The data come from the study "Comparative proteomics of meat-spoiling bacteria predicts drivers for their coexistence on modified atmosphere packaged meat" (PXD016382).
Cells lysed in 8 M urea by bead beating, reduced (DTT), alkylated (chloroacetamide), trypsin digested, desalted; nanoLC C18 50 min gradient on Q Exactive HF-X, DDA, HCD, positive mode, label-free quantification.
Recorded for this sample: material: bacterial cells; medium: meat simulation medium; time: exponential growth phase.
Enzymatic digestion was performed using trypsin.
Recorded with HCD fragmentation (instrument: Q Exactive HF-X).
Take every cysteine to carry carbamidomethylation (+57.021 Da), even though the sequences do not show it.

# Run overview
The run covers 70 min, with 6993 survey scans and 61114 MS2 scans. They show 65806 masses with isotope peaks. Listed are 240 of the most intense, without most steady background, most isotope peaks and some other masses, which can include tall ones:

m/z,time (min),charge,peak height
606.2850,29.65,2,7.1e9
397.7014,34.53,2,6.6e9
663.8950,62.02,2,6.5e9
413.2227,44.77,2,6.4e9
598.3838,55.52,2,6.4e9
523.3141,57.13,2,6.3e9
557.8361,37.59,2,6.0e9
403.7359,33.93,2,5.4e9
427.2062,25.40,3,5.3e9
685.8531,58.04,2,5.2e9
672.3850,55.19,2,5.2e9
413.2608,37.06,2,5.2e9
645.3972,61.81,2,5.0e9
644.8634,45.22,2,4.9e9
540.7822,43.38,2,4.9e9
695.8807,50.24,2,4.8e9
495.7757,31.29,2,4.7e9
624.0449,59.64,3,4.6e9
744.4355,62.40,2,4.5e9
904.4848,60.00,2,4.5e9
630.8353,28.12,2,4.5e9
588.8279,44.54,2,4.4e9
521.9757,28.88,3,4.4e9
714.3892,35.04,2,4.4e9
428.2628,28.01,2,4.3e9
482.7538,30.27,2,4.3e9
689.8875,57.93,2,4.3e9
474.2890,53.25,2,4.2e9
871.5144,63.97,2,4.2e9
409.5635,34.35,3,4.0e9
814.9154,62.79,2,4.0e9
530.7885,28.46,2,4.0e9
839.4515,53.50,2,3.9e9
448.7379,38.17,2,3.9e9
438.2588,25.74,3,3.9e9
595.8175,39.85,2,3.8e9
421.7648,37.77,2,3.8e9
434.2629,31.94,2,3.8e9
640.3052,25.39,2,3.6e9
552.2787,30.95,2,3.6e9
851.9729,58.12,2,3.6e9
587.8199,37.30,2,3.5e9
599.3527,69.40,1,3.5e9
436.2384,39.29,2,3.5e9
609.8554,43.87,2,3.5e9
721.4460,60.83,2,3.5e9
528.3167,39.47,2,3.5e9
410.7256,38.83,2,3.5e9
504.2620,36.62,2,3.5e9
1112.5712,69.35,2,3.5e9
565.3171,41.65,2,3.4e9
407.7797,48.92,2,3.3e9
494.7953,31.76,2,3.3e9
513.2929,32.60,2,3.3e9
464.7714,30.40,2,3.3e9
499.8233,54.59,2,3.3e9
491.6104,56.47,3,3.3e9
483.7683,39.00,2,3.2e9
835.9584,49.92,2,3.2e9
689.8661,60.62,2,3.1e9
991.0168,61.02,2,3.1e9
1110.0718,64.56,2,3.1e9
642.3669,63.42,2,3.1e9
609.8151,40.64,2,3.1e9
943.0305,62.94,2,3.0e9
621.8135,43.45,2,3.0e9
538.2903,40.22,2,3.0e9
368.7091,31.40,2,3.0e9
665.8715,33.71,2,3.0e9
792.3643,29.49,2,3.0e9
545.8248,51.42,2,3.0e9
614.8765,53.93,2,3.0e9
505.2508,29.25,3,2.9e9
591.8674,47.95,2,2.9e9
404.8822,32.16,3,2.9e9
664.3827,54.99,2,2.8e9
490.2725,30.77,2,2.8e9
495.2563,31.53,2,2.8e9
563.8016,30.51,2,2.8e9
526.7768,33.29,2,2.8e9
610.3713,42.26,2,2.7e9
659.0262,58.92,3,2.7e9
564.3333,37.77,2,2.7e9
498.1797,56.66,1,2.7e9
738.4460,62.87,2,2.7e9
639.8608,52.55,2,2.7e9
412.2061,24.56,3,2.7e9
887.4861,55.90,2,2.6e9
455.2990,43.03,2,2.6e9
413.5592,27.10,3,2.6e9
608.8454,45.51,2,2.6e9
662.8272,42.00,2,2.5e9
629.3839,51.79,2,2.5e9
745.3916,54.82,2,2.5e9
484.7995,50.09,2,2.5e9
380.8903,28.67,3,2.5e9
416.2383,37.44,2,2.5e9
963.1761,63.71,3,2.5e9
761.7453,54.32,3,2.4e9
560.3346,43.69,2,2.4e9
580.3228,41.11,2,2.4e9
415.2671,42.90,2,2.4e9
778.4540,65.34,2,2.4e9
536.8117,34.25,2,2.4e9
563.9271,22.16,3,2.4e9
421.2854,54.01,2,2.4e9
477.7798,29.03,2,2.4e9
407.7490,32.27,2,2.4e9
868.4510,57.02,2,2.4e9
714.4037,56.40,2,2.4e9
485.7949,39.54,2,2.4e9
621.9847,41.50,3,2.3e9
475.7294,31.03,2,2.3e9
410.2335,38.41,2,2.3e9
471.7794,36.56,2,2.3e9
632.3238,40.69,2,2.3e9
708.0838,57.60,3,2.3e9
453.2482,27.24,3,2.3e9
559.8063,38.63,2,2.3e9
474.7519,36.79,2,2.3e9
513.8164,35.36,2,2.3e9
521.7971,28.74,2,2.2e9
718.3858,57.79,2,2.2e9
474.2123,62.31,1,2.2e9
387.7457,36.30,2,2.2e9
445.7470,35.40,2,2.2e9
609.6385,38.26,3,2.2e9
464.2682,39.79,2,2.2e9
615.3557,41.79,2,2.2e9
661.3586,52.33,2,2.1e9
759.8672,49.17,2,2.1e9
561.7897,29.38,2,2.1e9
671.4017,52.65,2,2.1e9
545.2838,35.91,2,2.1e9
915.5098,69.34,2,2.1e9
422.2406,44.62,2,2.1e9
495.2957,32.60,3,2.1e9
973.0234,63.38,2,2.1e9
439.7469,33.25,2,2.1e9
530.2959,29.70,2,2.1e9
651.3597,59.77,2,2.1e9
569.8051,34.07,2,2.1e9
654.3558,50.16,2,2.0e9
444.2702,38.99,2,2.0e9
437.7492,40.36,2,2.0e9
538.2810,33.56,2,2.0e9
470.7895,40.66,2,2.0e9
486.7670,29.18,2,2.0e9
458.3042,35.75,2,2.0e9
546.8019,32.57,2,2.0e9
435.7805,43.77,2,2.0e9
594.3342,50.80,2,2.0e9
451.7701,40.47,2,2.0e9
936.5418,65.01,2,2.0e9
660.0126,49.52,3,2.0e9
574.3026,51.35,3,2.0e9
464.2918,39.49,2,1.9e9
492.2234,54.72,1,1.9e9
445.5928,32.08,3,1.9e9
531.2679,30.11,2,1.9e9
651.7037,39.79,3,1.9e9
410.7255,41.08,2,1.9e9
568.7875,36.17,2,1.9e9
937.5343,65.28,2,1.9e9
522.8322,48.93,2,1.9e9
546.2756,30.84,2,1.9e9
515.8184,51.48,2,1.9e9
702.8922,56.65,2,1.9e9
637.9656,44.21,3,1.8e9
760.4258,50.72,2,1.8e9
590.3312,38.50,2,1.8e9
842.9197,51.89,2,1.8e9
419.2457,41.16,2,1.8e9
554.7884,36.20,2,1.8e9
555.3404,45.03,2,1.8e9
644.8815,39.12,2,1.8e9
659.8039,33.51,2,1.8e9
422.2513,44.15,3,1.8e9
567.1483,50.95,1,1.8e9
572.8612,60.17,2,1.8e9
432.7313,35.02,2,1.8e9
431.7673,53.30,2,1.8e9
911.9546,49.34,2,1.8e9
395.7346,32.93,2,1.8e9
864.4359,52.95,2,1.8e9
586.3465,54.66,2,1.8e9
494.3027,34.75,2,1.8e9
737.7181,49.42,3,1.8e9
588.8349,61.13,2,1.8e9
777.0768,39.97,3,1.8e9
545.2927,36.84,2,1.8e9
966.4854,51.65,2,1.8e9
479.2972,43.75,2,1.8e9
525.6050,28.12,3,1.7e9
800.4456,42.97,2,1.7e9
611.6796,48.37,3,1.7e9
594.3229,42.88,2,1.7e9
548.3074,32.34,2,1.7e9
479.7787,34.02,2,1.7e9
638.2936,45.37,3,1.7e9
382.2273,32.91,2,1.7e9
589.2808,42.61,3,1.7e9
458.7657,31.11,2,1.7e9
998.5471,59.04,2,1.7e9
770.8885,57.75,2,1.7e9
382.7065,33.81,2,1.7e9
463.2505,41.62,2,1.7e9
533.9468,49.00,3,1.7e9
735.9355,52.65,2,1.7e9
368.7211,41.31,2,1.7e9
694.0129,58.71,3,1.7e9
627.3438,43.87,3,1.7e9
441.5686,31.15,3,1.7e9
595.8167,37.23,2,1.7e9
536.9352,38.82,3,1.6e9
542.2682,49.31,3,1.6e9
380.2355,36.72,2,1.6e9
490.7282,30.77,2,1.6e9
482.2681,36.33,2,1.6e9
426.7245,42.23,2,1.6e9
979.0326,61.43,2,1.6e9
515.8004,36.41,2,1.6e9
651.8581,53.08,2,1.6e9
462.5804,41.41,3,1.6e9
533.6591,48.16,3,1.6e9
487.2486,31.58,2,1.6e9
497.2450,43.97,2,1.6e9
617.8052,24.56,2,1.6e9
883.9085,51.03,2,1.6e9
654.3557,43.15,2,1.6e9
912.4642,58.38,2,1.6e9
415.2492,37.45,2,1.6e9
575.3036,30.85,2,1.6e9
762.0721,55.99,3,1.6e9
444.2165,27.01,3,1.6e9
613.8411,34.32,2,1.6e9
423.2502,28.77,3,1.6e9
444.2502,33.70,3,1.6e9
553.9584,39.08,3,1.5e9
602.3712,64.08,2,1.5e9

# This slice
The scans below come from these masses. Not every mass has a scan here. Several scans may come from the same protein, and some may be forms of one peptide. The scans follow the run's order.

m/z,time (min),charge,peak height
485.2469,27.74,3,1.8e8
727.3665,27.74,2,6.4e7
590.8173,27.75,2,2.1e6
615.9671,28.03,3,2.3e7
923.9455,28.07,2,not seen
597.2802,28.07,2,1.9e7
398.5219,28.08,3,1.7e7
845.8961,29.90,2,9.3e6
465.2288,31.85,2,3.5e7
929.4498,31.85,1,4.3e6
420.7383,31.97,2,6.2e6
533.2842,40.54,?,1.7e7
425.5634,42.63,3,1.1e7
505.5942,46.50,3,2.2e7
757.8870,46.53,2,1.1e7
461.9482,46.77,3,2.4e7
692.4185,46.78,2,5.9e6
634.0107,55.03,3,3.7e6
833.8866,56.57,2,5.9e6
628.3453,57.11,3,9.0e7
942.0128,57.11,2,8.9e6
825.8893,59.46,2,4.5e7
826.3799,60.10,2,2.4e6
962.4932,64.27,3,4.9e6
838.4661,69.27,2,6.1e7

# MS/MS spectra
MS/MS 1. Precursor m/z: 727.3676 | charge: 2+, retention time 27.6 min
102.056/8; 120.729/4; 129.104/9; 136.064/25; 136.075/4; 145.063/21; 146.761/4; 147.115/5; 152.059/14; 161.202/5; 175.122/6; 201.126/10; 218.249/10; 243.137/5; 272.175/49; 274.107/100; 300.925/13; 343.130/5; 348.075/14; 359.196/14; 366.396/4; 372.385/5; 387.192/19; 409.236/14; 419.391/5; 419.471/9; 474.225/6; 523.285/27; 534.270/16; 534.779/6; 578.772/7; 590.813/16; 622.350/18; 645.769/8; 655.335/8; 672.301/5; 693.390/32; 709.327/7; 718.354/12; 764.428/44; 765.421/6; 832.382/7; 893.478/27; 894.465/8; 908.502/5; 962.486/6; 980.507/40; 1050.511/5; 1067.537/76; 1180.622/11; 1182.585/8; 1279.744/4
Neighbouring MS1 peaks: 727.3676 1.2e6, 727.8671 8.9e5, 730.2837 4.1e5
Suggested sequence: SGEISSEAAVNHPR (0.99)
Matched peaks:
102.056: Imm-E
145.063: b2+
175.122: y1+
201.126: int(IS)
243.137: int(EI)
272.175: y2+
274.107: b3+
359.196: a4+
387.192: b4+
409.236: y3+
474.225: b5+
523.285: y4+
534.270: y10++
590.813: y11++
622.350: y5+
655.335: y12++
672.301: b7-H2O+
693.390: y6+
718.354: parent-H2O++
764.428: y7+
832.382: b9+
893.478: y8+
962.486: y9-H2O+
980.507: y9+
1050.511: y10-NH3+
1067.537: y10+
1180.622: y11+

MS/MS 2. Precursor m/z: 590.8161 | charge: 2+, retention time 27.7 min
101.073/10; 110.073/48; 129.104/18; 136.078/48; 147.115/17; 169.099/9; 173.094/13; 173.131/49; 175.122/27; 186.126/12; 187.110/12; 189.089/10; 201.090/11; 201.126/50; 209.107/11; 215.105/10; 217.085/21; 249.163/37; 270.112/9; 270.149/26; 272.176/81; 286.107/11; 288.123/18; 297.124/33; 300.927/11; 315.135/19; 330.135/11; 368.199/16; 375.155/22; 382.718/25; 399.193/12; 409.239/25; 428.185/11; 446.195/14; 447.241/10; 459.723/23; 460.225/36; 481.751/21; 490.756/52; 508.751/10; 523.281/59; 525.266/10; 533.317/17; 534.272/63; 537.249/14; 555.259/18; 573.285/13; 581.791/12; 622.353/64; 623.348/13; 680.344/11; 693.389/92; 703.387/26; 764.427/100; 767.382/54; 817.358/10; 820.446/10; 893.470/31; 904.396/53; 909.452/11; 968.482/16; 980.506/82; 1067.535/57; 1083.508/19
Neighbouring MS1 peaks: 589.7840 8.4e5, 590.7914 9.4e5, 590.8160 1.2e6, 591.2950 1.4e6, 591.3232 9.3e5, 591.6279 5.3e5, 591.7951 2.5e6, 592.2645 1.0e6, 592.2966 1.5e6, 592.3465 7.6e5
Compared with scan 1, the neutral mass is about 273.10 Da lighter. The two peak together, so the shorter may have broken off the longer in the ion source. Recurring here: that scan's y4+, y5+, y6+, y7+, y8+, y9+, y10+ and y10++. Moved by the same mass: scan 1's b5+ to 201.126 (b2+ here).
Suggested sequence: ISSEAAVNHPR (0.99)
Matched peaks:
110.073: Imm-H
173.094: int(EA-CO)
173.131: a2+
175.122: y1+
189.089: int(SE-CO)
201.090: int(EA)
201.126: b2+
217.085: int(SE)
270.112: int(SEA-H2O)
270.149: b3-H2O+
272.176: y2+
288.123: int(SEA)
375.155: int(SSEA)
382.718: y7++
399.193: b4-H2O+
409.239: y3+
447.241: y8++
481.751: y9-H2O++
490.756: y9++
523.281: y4+
525.266: y10-H2O++
534.272: y10++
622.353: y5+
693.389: y6+
764.427: y7+
893.470: y8+
909.452: b9+
980.506: y9+
1067.535: y10+

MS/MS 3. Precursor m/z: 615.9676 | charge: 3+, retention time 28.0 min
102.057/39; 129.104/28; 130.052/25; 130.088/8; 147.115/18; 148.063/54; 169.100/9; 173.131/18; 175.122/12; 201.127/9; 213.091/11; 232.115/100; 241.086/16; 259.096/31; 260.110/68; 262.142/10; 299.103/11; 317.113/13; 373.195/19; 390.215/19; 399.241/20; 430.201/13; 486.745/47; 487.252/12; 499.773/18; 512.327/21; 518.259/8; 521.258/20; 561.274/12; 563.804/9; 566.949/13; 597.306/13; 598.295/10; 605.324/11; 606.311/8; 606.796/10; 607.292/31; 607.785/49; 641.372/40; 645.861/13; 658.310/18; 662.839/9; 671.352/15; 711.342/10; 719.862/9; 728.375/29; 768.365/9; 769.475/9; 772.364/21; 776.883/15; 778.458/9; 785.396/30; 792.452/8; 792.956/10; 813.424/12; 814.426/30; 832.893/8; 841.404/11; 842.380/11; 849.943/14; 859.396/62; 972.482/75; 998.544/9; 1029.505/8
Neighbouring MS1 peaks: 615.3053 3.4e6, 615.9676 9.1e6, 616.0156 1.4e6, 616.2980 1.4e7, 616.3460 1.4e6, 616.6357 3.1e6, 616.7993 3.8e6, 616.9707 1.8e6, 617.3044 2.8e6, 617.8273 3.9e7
Suggested sequence: RIELEKNDQTNNNEE (0.99)
Matched peaks:
102.057: Imm-E
130.052: y1-H2O+
148.063: y1+
259.096: y2-H2O+
399.241: b3+
499.773: b8++
512.327: b4+
563.804: b9++
605.324: b10-H2O++
641.372: b5+
662.839: b11-NH3++
671.352: b11++
719.862: b12-NH3++
728.375: b12++
769.475: b6+
776.883: b13-NH3++
785.396: b13++
841.404: b14-NH3++
998.544: b8+
Another precursor seems to contribute: CVLSNHMSQR, charge 2, m/z 616.30; its peaks: y1+ 175.122, b2+ 260.110, b3+ 373.195, y3+ 390.215, y4+ 521.258, y6+ 772.364, b7+ 842.380, y7+ 859.396, y8+ 972.482

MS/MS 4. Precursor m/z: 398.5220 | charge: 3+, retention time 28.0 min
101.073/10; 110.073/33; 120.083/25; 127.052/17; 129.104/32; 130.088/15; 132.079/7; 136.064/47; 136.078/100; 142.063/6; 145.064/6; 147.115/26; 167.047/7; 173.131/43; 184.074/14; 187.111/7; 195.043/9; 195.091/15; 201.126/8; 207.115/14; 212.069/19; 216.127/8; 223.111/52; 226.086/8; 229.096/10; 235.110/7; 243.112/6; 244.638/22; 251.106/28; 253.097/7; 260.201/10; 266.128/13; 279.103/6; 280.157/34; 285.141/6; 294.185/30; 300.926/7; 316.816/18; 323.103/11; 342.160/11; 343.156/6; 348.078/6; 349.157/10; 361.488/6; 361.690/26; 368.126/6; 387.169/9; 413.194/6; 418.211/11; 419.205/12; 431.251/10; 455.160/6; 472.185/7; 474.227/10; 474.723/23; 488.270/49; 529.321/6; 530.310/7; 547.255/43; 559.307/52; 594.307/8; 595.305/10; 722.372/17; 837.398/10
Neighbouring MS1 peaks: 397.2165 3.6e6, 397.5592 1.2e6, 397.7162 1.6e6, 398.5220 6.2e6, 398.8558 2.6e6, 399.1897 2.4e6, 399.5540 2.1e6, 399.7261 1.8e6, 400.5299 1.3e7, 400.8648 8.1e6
Suggested sequence: NNQDYAGHFK (0.99)
Matched peaks:
101.073: Imm-Q
110.073: Imm-H
120.083: Imm-F
129.104: y1-H2O+
130.088: y1-NH3+
136.078: Imm-Y
147.115: y1+
195.091: int(GH)
207.115: int(YA-CO)
212.069: b2-NH3+
216.127: y3++
229.096: b2+
235.110: int(YA)
243.112: int(NQ)
244.638: y4++
251.106: int(DY-CO)
266.128: int(AGH)
279.103: int(DY)
280.157: y5++
285.141: int(HF)
294.185: y2+
342.160: int(GHF)
361.690: y6++
419.205: y7++
455.160: b4-NH3+
472.185: b4+
474.227: y8-H2O++
474.723: y8-NH3++
488.270: y4+
559.307: y5+
722.372: y6+
837.398: y7+

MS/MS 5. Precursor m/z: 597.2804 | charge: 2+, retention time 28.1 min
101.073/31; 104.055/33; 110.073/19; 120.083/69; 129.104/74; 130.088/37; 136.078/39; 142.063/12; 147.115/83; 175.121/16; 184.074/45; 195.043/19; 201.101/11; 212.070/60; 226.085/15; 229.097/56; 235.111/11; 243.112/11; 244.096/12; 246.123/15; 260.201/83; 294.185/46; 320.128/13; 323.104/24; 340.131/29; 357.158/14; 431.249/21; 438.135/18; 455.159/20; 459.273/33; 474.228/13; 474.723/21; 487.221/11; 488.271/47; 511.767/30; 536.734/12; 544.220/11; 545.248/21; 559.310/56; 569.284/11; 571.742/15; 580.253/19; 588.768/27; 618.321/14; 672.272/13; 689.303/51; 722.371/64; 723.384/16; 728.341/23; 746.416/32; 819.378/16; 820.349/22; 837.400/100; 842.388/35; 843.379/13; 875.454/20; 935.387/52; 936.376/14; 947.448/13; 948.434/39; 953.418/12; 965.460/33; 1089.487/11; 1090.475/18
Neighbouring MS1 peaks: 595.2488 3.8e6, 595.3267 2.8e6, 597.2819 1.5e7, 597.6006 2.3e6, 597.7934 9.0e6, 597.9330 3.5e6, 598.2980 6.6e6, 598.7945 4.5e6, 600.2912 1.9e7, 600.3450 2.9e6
The same neutral mass as scan 4, at another charge and at about the same time. Shared peaks include that scan's b2+, y1+, y2+, y4+, y5+, y6+ and y7+.
Suggested sequence: NNQDYAGHFK (0.99)
Matched peaks:
101.073: Imm-Q
110.073: Imm-H
120.083: Imm-F
129.104: y1-H2O+
130.088: y1-NH3+
136.078: Imm-Y
147.115: y1+
201.101: a2+
212.070: b2-NH3+
229.097: b2+
235.111: int(YA)
243.112: int(NQ)
244.096: int(QD)
294.185: y2+
340.131: b3-NH3+
357.158: b3+
431.249: y3+
455.159: b4-NH3+
474.228: y8-H2O++
474.723: y8-NH3++
488.271: y4+
559.310: y5+
588.768: parent-NH3++
722.371: y6+
819.378: y7-H2O+
837.400: y7+
947.448: y8-H2O+
948.434: y8-NH3+
965.460: y8+
Another precursor seems to contribute: GDFEKENDIK, charge 2, m/z 597.79; its peaks: y2+ 260.201, b3+ 320.128, y5+ 618.321, y6+ 746.416, y7+ 875.454, b8+ 935.387

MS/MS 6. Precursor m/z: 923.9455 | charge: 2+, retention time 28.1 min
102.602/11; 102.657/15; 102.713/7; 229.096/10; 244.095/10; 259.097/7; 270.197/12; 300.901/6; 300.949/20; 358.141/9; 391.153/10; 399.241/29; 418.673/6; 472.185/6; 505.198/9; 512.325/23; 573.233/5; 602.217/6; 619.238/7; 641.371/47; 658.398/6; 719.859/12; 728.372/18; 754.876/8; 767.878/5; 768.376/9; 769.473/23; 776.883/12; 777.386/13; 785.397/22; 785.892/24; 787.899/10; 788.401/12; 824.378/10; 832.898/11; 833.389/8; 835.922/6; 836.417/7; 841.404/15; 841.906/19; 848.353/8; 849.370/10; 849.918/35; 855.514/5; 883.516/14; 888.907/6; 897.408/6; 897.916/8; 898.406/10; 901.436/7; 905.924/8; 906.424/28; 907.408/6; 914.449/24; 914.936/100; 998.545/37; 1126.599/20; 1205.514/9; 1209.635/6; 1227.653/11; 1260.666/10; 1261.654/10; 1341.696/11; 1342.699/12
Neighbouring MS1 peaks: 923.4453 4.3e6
Suggested sequence: RIELEKNDQTNNNEE picked at isotope +1 (0.90)
Matched peaks:
229.096: int(NN)
244.095: int(DQ)
259.097: y2-H2O+
270.197: b2+
358.141: int(NDQ)
391.153: y3+
399.241: b3+
472.185: int(NNNE)
505.198: y4+
512.325: b4+
602.217: y5-NH3+
619.238: y5+
641.371: b5+
719.859: b12-NH3++
728.372: b12++
769.473: b6+
776.883: b13-NH3++
777.386: b13-NH3++ isotope
785.397: b13++
841.404: b14-NH3++
841.906: b14-NH3++ isotope
848.353: y7+
849.918: b14++
855.514: a7+
883.516: b7+
914.449: parent-H2O++
914.936: parent-NH3++
998.545: b8+
1126.599: b9+
1205.514: y10+
1209.635: b10-H2O+
1227.653: b10+
1341.696: b11+
1342.699: b11+ isotope

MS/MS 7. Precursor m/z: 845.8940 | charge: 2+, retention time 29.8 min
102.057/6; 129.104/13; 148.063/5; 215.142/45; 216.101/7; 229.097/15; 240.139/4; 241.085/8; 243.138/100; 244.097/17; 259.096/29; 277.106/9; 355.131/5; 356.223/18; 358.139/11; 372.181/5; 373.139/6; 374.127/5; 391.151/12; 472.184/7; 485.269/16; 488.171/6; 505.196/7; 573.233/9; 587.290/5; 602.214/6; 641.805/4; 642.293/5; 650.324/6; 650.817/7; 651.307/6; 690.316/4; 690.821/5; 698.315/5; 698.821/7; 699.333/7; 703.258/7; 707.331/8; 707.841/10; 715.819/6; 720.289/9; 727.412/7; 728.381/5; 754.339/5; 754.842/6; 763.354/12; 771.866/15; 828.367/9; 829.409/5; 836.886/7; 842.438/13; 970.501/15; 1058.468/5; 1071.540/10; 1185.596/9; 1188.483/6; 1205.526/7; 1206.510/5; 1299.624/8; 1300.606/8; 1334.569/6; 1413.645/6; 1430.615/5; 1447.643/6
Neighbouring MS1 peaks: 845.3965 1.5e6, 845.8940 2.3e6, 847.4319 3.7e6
Suggested sequence: IELEKNDQTNNNEE picked at isotope +1 (0.90)
Matched peaks:
102.057: Imm-E
148.063: y1+
215.142: a2+
216.101: int(TN)
229.097: int(NN)
243.138: b2+
244.097: int(DQ)
259.096: y2-H2O+
277.106: y2+
356.223: b3+
358.139: int(NDQ)
372.181: int(ELE)
373.139: y3-H2O+
374.127: y3-NH3+
391.151: y3+
472.184: int(NNNE)
485.269: b4+
488.171: y4-NH3+
505.196: y4+
602.214: y5-NH3+
641.805: b11-NH3++
650.324: b11++
698.821: b12-NH3++
703.258: y6-NH3+
707.331: b12++
715.819: y12-NH3++
720.289: y6+
727.412: b6+
763.354: b13-NH3++
771.866: b13++
836.886: parent-NH3++
842.438: b7+
970.501: b8+
1071.540: b9+
1185.596: b10+
1188.483: y10-NH3+
1205.526: y10+
1299.624: b11+
1334.569: y11+
1430.615: y12-NH3+
1447.643: y12+

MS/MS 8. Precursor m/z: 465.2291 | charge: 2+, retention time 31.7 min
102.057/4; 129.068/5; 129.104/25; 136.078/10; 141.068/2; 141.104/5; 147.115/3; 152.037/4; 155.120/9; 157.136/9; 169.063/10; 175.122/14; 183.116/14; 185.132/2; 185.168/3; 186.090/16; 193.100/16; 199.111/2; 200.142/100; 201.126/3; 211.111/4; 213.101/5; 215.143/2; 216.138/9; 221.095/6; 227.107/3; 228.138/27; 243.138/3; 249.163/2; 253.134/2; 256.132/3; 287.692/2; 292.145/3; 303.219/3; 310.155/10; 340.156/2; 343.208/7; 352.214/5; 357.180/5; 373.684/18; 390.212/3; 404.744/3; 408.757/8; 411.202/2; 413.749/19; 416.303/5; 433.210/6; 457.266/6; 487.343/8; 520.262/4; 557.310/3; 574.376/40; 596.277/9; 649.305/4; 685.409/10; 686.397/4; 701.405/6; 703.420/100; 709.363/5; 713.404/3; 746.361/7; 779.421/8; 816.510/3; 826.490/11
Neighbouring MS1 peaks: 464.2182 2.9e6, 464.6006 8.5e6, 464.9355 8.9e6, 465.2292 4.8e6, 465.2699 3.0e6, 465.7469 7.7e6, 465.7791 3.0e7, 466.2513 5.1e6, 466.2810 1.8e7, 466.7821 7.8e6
Suggested sequence: GYLYGNDK (0.90)
Matched peaks:
129.104: y1-H2O+
136.078: Imm-Y
147.115: y1+
193.100: a2+
221.095: b2+
433.210: y4+
596.277: y5+
709.363: y6+

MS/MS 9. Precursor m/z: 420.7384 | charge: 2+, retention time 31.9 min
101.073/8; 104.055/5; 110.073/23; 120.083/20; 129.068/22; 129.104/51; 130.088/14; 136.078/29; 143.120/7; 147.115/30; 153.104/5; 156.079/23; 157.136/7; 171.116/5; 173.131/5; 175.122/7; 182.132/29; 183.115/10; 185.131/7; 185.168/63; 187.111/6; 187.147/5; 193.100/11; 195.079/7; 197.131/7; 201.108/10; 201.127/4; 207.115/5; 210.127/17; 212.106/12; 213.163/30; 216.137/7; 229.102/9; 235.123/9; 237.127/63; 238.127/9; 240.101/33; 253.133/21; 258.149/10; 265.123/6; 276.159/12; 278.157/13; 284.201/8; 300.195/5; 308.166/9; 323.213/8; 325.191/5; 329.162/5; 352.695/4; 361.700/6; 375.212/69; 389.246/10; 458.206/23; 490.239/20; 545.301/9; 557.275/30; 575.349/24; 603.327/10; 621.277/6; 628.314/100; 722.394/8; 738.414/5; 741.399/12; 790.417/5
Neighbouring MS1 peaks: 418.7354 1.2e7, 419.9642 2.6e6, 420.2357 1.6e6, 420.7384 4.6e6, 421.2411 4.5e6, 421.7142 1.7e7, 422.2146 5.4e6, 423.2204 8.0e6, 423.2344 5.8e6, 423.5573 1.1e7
Suggested sequence: TYSVIEK picked at isotope +1 (0.85); or other (0.15)
Matched peaks:
129.104: y1-H2O+
130.088: y1-NH3+
136.078: Imm-Y
147.115: y1+
237.127: a2+
258.149: y2-H2O+
265.123: b2+
276.159: y2+
389.246: y3+
575.349: y5+
738.414: y6+

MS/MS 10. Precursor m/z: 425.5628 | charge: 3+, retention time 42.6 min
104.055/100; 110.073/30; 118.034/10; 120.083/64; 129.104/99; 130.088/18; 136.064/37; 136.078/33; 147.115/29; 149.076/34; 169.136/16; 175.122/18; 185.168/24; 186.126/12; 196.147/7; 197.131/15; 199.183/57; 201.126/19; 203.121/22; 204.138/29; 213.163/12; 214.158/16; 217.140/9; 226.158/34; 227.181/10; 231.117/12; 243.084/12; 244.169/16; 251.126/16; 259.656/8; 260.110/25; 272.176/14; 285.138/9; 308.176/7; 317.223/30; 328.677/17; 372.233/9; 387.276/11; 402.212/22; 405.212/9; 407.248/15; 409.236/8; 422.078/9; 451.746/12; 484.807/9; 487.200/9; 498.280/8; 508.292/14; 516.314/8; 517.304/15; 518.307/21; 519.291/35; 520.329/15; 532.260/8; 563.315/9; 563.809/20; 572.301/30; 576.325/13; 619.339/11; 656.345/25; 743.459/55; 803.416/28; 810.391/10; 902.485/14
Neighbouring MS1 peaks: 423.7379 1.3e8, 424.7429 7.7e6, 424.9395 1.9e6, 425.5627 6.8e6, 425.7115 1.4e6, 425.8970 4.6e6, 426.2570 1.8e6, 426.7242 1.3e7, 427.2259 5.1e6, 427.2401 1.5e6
Suggested sequence: MQIVFHSDIGK (0.99)
Matched peaks:
104.055: Imm-M
110.073: Imm-H
120.083: Imm-F
129.104: y1-H2O+
130.088: y1-NH3+
147.115: y1+
186.126: y2-H2O+
204.138: y2+
243.084: b2-NH3+
260.110: b2+
317.223: y3+
328.677: y6++
402.212: y7++
451.746: y8++
487.200: int(FHSD)
508.292: y9++
563.315: y10-H2O++
563.809: y10-NH3++
619.339: b5+
656.345: y6+
803.416: y7+
902.485: y8+

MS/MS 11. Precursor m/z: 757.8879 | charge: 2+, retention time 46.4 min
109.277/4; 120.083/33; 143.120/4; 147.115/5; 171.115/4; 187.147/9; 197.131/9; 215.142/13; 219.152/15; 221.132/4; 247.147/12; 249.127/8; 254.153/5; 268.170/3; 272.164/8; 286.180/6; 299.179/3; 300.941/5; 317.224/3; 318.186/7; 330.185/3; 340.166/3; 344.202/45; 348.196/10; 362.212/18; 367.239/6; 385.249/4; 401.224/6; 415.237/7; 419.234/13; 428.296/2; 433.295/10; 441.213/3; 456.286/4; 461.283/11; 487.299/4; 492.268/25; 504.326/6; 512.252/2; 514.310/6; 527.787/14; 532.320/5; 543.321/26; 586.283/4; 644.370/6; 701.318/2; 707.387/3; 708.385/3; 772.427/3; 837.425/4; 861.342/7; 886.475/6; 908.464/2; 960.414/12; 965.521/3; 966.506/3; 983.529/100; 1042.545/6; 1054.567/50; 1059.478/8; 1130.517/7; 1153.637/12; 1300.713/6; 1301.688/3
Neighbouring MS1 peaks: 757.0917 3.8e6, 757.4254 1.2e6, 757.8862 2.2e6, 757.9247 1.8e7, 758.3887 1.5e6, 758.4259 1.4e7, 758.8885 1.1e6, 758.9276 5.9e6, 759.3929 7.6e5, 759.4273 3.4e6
Suggested sequence: GITLAVVCDGMGGHK (0.90)
Matched peaks:
143.120: a2+
147.115: y1+
171.115: b2+
254.153: b3-H2O+
272.164: b3+
367.239: b4-H2O+
385.249: b4+
456.286: b5+
586.283: y6+
701.318: y7+
861.342: y8+
960.414: y9+
1059.478: y10+
1130.517: y11+
Another precursor seems to contribute: LTFVAPNQTPEGIK, charge 2, m/z 757.93; its peaks: b2+ 215.142, y3+ 317.224, b3+ 362.212, b4+ 461.283, b5+ 532.320, y5+ 543.321, y6+ 644.370, y7+ 772.427, y8+ 886.475, y9+ 983.529, y10+ 1054.567, y11+ 1153.637

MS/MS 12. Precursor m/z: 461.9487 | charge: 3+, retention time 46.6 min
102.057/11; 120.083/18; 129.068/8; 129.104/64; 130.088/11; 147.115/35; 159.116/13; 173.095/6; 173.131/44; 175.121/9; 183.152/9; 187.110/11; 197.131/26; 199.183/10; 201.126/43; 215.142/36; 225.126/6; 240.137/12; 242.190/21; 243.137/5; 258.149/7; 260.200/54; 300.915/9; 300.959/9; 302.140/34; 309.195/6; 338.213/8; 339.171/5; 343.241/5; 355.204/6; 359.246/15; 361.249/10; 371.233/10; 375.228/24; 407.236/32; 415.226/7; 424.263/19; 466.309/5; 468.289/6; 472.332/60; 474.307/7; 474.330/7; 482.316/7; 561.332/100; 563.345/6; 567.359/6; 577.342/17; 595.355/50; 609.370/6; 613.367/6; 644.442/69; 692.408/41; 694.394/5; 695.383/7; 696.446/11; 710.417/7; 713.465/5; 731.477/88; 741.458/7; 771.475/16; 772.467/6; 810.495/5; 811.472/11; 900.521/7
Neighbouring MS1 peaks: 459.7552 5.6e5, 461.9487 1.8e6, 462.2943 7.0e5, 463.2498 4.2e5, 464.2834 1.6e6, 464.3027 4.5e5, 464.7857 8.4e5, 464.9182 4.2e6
Suggested sequence: EILKEPISVDLK (0.99)
Matched peaks:
102.057: a1+
129.104: y1-H2O+
130.088: y1-NH3+
147.115: y1+
215.142: a2+
225.126: b2-H2O+
242.190: y2-H2O+
243.137: b2+
260.200: y2+
302.140: int(SVD)
338.213: b3-H2O+
355.204: int(KEP)
371.233: int(LKE)
375.228: y3+
415.226: int(ISVD)
466.309: b4-H2O+
468.289: int(LKEP)
561.332: y5+
595.355: b5-H2O+
613.367: b5+
692.408: b6-H2O+
710.417: b6+
771.475: y7+
900.521: y8+

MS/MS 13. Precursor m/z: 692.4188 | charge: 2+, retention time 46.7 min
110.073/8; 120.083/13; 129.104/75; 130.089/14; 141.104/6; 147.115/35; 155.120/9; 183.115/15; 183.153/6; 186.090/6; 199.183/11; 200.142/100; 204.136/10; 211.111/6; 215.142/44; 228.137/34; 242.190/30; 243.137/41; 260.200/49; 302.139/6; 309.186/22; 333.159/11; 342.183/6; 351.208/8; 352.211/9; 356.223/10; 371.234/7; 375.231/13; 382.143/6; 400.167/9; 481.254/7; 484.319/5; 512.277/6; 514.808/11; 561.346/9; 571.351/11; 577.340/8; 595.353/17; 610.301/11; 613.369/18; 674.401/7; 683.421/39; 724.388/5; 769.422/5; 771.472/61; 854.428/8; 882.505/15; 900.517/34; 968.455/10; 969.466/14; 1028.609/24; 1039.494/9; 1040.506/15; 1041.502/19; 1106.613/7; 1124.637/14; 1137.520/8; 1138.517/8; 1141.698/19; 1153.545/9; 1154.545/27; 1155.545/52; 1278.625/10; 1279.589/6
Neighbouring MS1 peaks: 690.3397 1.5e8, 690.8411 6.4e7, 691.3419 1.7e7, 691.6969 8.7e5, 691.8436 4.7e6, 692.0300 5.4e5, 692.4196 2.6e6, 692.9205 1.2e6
The same neutral mass as scan 12, in a different charge state and at about the same time. Recurring here: scan 12's b2+, b5+, y1+, y2+, y3+, y7+ and y8+.
Suggested sequence: EILKEPISVDLK (0.99)
Matched peaks:
129.104: y1-H2O+
130.089: y1-NH3+
147.115: y1+
215.142: a2+
242.190: y2-H2O+
243.137: b2+
260.200: y2+
302.139: int(SVD)
356.223: b3+
371.234: int(LKE)
375.231: y3+
484.319: b4+
512.277: int(PISVD)
514.808: y9++
571.351: y10++
595.353: b5-H2O+
613.369: b5+
771.472: y7+
882.505: y8-H2O+
900.517: y8+
1028.609: y9+
1124.637: b10+
1141.698: y10+

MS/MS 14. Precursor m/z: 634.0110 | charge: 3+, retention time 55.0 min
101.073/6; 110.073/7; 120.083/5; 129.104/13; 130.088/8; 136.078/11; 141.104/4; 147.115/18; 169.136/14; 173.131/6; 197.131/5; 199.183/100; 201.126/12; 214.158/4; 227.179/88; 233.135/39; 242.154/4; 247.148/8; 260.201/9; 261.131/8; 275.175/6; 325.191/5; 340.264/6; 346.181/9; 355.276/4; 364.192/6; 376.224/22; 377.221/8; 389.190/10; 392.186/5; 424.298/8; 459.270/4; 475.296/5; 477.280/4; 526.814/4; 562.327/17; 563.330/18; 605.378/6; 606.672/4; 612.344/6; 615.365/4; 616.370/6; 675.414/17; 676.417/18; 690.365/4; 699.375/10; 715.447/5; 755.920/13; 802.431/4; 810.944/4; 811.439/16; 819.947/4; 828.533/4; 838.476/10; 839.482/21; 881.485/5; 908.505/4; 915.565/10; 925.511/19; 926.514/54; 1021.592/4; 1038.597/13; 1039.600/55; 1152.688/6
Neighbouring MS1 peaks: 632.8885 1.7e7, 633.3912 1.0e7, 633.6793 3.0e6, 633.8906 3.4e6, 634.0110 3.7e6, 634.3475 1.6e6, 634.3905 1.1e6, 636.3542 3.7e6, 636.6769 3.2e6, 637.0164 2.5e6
Suggested sequence: M[+15.9949]LQLTEDHSLVNELLK picked at isotope +1 (0.99)
Matched peaks:
101.073: Imm-Q
110.073: Imm-H
129.104: y1-H2O+
130.088: y1-NH3+
147.115: y1+
197.131: b2-CH4SO+
233.135: a2+
260.201: y2+
261.131: b2+
325.191: b3-CH4SO+
355.276: y3-H2O+
389.190: b3+
526.814: y9++
612.344: parent-CH4SO+++
616.370: y5+
690.365: y12-H2O++
699.375: y12++
715.447: y6+
755.920: y13++
810.944: y14-H2O++
811.439: y14-NH3++
819.947: y14++
828.533: y7+
915.565: y8+

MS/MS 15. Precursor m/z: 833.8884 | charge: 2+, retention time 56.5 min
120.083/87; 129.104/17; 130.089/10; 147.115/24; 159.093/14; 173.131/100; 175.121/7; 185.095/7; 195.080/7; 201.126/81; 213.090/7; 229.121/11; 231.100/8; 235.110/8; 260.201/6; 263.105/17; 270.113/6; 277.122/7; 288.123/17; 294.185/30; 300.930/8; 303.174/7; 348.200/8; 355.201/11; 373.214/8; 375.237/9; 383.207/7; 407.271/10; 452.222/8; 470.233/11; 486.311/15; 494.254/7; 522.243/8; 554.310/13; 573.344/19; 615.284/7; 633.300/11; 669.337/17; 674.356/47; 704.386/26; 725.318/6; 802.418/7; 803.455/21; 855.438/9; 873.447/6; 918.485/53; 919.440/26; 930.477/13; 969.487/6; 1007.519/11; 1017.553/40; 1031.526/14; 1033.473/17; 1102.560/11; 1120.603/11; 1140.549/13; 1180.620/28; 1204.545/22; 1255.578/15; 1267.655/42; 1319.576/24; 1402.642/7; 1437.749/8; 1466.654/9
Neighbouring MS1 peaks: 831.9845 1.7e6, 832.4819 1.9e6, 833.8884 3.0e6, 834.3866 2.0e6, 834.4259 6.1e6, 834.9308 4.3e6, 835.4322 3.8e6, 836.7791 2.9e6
Suggested sequence: SLFDGNNSYDM[+15.9949]LFK (0.99)
Matched peaks:
120.083: Imm-F
129.104: y1-H2O+
130.089: y1-NH3+
147.115: y1+
173.131: a2+
201.126: b2+
235.110: int(FD-CO)
263.105: int(FD)
294.185: y2+
348.200: b3+
407.271: y3+
554.310: y4+
669.337: y5+
725.318: y12-NH3++
855.438: y7-CH4SO+
919.440: y7+
969.487: y8-CH4SO+
1033.473: y8+
1140.549: y10-CH4SO+
1204.545: y10+
1255.578: y11-CH4SO+
1319.576: y11+
1402.642: y12-CH4SO+
1466.654: y12+
Another precursor seems to contribute: ETGLSYVDVMSPLTR, charge 2, m/z 834.42; its peaks: y1+ 175.121, b2+ 231.100, b3+ 288.123, y4+ 486.311, y5+ 573.344, y6+ 704.386, y7+ 803.455, y8+ 918.485, y9+ 1017.553, y10+ 1180.620, y11+ 1267.655

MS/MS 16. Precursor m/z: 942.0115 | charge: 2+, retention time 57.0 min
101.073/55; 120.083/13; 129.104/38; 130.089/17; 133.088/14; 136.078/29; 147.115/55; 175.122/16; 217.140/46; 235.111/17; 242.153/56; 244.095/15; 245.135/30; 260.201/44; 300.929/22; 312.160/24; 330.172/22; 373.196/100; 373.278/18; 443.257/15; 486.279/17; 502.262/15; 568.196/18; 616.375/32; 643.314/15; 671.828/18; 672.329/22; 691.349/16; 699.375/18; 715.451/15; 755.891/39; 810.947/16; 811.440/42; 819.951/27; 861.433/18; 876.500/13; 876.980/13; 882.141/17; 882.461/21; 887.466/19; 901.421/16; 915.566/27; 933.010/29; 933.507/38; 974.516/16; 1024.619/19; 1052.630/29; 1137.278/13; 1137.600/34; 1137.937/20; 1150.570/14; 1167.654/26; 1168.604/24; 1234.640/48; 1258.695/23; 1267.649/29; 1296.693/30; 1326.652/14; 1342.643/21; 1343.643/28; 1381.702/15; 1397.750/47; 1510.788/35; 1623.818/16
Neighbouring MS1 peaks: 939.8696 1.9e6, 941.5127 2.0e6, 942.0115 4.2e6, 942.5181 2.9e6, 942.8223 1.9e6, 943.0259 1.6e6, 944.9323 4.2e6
Suggested sequence: MLQLTEDHSLVNELLK (0.99)
Matched peaks:
101.073: Imm-Q
129.104: y1-H2O+
130.089: y1-NH3+
147.115: y1+
217.140: a2+
242.153: int(LQ)
244.095: int(NE)
245.135: b2+
260.201: y2+
373.196: b3+
486.279: b4+
616.375: y5+
691.349: b12++
699.375: y12++
715.451: y6+
810.947: y14-H2O++
811.440: y14-NH3++
819.951: y14++
876.500: y15++
915.566: y8+
933.010: parent-H2O++
933.507: parent-NH3++
1052.630: y9+
1150.570: b10-H2O+
1167.654: y10+
1267.649: b11+
1296.693: y11+
1381.702: b12+
1397.750: y12+
1623.818: b14+

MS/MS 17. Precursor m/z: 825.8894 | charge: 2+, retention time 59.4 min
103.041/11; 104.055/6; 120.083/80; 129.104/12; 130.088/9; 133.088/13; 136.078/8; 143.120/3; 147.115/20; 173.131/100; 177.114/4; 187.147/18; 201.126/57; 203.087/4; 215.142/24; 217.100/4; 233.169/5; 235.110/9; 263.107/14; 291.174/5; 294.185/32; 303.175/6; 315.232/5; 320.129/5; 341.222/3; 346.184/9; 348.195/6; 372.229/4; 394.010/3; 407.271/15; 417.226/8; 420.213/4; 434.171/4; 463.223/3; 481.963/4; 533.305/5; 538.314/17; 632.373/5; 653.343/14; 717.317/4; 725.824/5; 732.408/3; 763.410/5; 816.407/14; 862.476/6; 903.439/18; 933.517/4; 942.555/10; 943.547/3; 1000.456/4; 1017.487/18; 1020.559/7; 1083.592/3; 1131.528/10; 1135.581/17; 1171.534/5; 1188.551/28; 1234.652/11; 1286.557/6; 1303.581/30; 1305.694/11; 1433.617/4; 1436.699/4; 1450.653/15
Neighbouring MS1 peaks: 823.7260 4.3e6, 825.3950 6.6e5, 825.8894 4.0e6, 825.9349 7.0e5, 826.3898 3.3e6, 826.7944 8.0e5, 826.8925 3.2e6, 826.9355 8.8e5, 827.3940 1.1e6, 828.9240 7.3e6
Relative to scan 15, this peptide measures about 16.00 Da lighter. Shared peaks include scan 15's b2+, b3+, y1+, y2+ and y3+. Shifted by that mass: scan 15's y4+ to 538.314, y5+ to 653.343, y7+ to 903.439, y8+ to 1017.487, y10+ to 1188.551.
Suggested sequence: SLFDGNNSYDMLFK (0.99)
Matched peaks:
104.055: Imm-M
120.083: Imm-F
129.104: y1-H2O+
130.088: y1-NH3+
136.078: Imm-Y
147.115: y1+
173.131: a2+
201.126: b2+
235.110: int(FD-CO)
263.107: int(FD)
294.185: y2+
320.129: int(FDG)
348.195: b3+
407.271: y3+
434.171: int(FDGN)
463.223: b4+
538.314: y4+
653.343: y5+
717.317: y12-NH3++
725.824: y12++
816.407: y6+
903.439: y7+
1000.456: y8-NH3+
1017.487: y8+
1131.528: y9+
1171.534: y10-NH3+
1188.551: y10+
1286.557: y11-NH3+
1303.581: y11+
1433.617: y12-NH3+
1450.653: y12+
Another precursor seems to contribute: TLMAVDSAVMVIDSAK, charge 2, m/z 825.94; its peaks: b2+ 215.142, b3+ 346.184, b4+ 417.226, y4+ 420.213, y6+ 632.373, y7+ 763.410, y9+ 933.517, y10+ 1020.559, y11+ 1135.581, y12+ 1234.652, y13+ 1305.694

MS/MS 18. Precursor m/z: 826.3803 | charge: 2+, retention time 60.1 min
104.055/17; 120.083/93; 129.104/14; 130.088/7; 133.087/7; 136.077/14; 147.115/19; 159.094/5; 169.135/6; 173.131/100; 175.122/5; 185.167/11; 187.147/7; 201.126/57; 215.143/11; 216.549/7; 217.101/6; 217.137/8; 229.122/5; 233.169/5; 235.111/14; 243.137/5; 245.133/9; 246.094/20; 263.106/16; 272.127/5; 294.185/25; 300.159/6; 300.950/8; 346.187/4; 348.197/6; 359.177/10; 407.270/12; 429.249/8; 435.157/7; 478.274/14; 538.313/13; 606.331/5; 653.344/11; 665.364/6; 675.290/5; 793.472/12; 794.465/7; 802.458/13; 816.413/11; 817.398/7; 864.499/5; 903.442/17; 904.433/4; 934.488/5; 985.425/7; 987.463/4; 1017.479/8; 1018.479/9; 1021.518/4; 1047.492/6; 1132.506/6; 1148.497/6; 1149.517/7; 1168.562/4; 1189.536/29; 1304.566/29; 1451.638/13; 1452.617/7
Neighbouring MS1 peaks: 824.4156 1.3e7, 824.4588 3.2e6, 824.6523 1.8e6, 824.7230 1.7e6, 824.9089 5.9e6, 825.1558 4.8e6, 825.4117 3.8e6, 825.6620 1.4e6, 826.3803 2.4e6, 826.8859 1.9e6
Against scan 17, the neutral mass is about 0.98 Da heavier. The peaks in common include scan 17's y1+, y2+, y3+, y4+, y5+, y6+, y7+ and y8+. Moved by the same mass: scan 17's y9+ to 1132.506, y10+ to 1189.536, y11+ to 1304.566, y12+ to 1451.638.
Suggested sequence: SLFDGN[+0.9840]NSYDMLFK (0.50); or SLFDGNN[+0.9840]SYDMLFK (0.45)
Too few site-determining ions to place the modification firmly.
Matched peaks for the leading candidate:
104.055: Imm-M
120.083: Imm-F
129.104: y1-H2O+
130.088: y1-NH3+
136.077: Imm-Y
147.115: y1+
173.131: a2+
201.126: b2+
235.111: int(FD-CO)
263.106: int(FD)
294.185: y2+
348.197: b3+
407.270: y3+
435.157: int(FDGN[+0.9840])
538.313: y4+
653.344: y5+
816.413: y6+
903.442: y7+
1017.479: y8+
1018.479: y8+ isotope
1132.506: y9+
1189.536: y10+
1304.566: y11+
1451.638: y12+

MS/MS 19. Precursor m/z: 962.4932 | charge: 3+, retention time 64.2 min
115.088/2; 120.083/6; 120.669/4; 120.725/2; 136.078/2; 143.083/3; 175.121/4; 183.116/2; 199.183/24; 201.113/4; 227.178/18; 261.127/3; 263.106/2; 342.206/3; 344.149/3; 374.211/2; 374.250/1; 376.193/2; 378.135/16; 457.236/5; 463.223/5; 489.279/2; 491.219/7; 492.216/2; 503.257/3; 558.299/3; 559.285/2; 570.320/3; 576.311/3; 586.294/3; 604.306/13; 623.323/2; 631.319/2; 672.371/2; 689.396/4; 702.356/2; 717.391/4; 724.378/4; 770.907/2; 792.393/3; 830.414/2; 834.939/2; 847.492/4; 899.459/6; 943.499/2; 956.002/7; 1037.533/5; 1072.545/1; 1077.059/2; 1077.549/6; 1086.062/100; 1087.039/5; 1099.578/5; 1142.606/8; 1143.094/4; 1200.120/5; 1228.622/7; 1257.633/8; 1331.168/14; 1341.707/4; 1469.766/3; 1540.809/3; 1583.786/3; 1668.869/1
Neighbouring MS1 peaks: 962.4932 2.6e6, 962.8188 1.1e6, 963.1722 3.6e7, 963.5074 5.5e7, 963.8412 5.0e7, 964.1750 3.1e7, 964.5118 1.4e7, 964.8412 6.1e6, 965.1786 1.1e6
Suggested sequence: unidentified

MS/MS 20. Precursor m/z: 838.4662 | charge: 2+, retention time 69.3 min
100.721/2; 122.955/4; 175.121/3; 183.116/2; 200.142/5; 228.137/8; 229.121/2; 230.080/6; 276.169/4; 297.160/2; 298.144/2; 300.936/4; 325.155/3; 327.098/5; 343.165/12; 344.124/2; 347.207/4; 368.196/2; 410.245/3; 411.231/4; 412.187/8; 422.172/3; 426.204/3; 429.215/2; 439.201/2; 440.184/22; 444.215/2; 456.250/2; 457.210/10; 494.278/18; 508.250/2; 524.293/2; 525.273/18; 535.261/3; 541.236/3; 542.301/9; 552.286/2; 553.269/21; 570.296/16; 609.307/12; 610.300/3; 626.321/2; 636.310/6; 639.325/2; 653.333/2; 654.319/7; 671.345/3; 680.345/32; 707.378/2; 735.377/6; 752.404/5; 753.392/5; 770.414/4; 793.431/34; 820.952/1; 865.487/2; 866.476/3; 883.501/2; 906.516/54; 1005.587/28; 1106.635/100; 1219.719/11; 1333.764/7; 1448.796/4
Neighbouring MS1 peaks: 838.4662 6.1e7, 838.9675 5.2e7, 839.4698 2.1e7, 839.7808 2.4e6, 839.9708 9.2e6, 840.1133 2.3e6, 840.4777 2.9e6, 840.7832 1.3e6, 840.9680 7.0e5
Suggested sequence: GGIDNITVLLADFATR (0.99)
Matched peaks:
175.121: y1+
200.142: a3+
228.137: b3+
229.121: int(ID)
230.080: int(DN)
276.169: y2+
325.155: b4-H2O+
343.165: b4+
347.207: y3+
429.215: a5+
439.201: b5-H2O+
440.184: b5-NH3+
444.215: int(DNIT)
456.250: int(IDNI)
457.210: b5+
494.278: y4+
542.301: a6+
552.286: b6-H2O+
553.269: b6-NH3+
570.296: b6+
609.307: y5+
653.333: b7-H2O+
654.319: b7-NH3+
671.345: b7+
680.345: y6+
752.404: b8-H2O+
753.392: b8-NH3+
770.414: b8+
793.431: y7+
865.487: b9-H2O+
866.476: b9-NH3+
883.501: b9+
906.516: y8+
1005.587: y9+
1106.635: y10+
1219.719: y11+
1333.764: y12+
1448.796: y13+

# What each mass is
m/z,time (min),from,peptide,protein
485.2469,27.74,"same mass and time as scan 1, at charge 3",SGEISSEAAVNHPR,protein-serine/threonine phosphatase (A0A2R8A1A0)
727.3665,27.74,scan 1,SGEISSEAAVNHPR,protein-serine/threonine phosphatase (A0A2R8A1A0)
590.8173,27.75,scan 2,ISSEAAVNHPR,protein-serine/threonine phosphatase (A0A2R8A1A0)
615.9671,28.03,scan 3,RIELEKNDQTNNNEE,a variant or close relative of YerC/YecD family TrpR-related protein (A0AAW8R654)
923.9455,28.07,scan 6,RIELEKNDQTNNNEE picked at isotope +1,a variant or close relative of YerC/YecD family TrpR-related protein (A0AAW8R654)
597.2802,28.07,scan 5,NNQDYAGHFK,protein-serine/threonine phosphatase (A0A2R8A1A0)
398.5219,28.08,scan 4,NNQDYAGHFK,protein-serine/threonine phosphatase (A0A2R8A1A0)
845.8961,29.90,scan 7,IELEKNDQTNNNEE picked at isotope +1,-
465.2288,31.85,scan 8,GYLYGNDK,protein-serine/threonine phosphatase (A0A2R8A1A0)
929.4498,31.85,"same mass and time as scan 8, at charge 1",GYLYGNDK,protein-serine/threonine phosphatase (A0A2R8A1A0)
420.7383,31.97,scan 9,TYSVIEK picked at isotope +1,YerC/YecD family TrpR-related protein (A0AAW8R654)
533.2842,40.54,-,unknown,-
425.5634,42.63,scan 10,MQIVFHSDIGK,protein-serine/threonine phosphatase (A0A2R8A1A0)
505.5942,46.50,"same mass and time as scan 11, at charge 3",GITLAVVCDGMGGHK,protein-serine/threonine phosphatase (A0A2R8A1A0)
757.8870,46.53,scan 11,GITLAVVCDGMGGHK,protein-serine/threonine phosphatase (A0A2R8A1A0)
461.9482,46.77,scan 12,EILKEPISVDLK,protein-serine/threonine phosphatase (A0A2R8A1A0)
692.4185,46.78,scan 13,EILKEPISVDLK,protein-serine/threonine phosphatase (A0A2R8A1A0)
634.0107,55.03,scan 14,M[+15.9949]LQLTEDHSLVNELLK picked at isotope +1,protein-serine/threonine phosphatase (A0A2R8A1A0)
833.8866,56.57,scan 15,SLFDGNNSYDM[+15.9949]LFK,YerC/YecD family TrpR-related protein (A0AAW8R654)
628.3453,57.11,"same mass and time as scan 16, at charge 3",MLQLTEDHSLVNELLK,protein-serine/threonine phosphatase (A0A2R8A1A0)
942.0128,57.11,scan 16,MLQLTEDHSLVNELLK,protein-serine/threonine phosphatase (A0A2R8A1A0)
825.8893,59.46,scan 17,SLFDGNNSYDMLFK,YerC/YecD family TrpR-related protein (A0AAW8R654)
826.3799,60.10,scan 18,SLFDGN[+0.9840]NSYDMLFK (site uncertain),YerC/YecD family TrpR-related protein (A0AAW8R654)
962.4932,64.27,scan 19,unknown,-
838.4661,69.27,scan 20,GGIDNITVLLADFATR,protein-serine/threonine phosphatase (A0A2R8A1A0)

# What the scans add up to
- Scans 1, 2, 4, 5, 8, 10, 11, 12, 13, 14, 16 and 20: 9 peptides of protein-serine/threonine phosphatase (CKN69_10850, A0A2R8A1A0). These scans cover residues 1-11, 15-24, 28-42, 122-159, 206-217 and 229-244 of its 247 residues.
- Scans 3, 6, 9, 15, 17 and 18: 3 peptides of YerC/YecD family TrpR-related protein (MX635_02290, A0AAW8R654) or of its close relatives.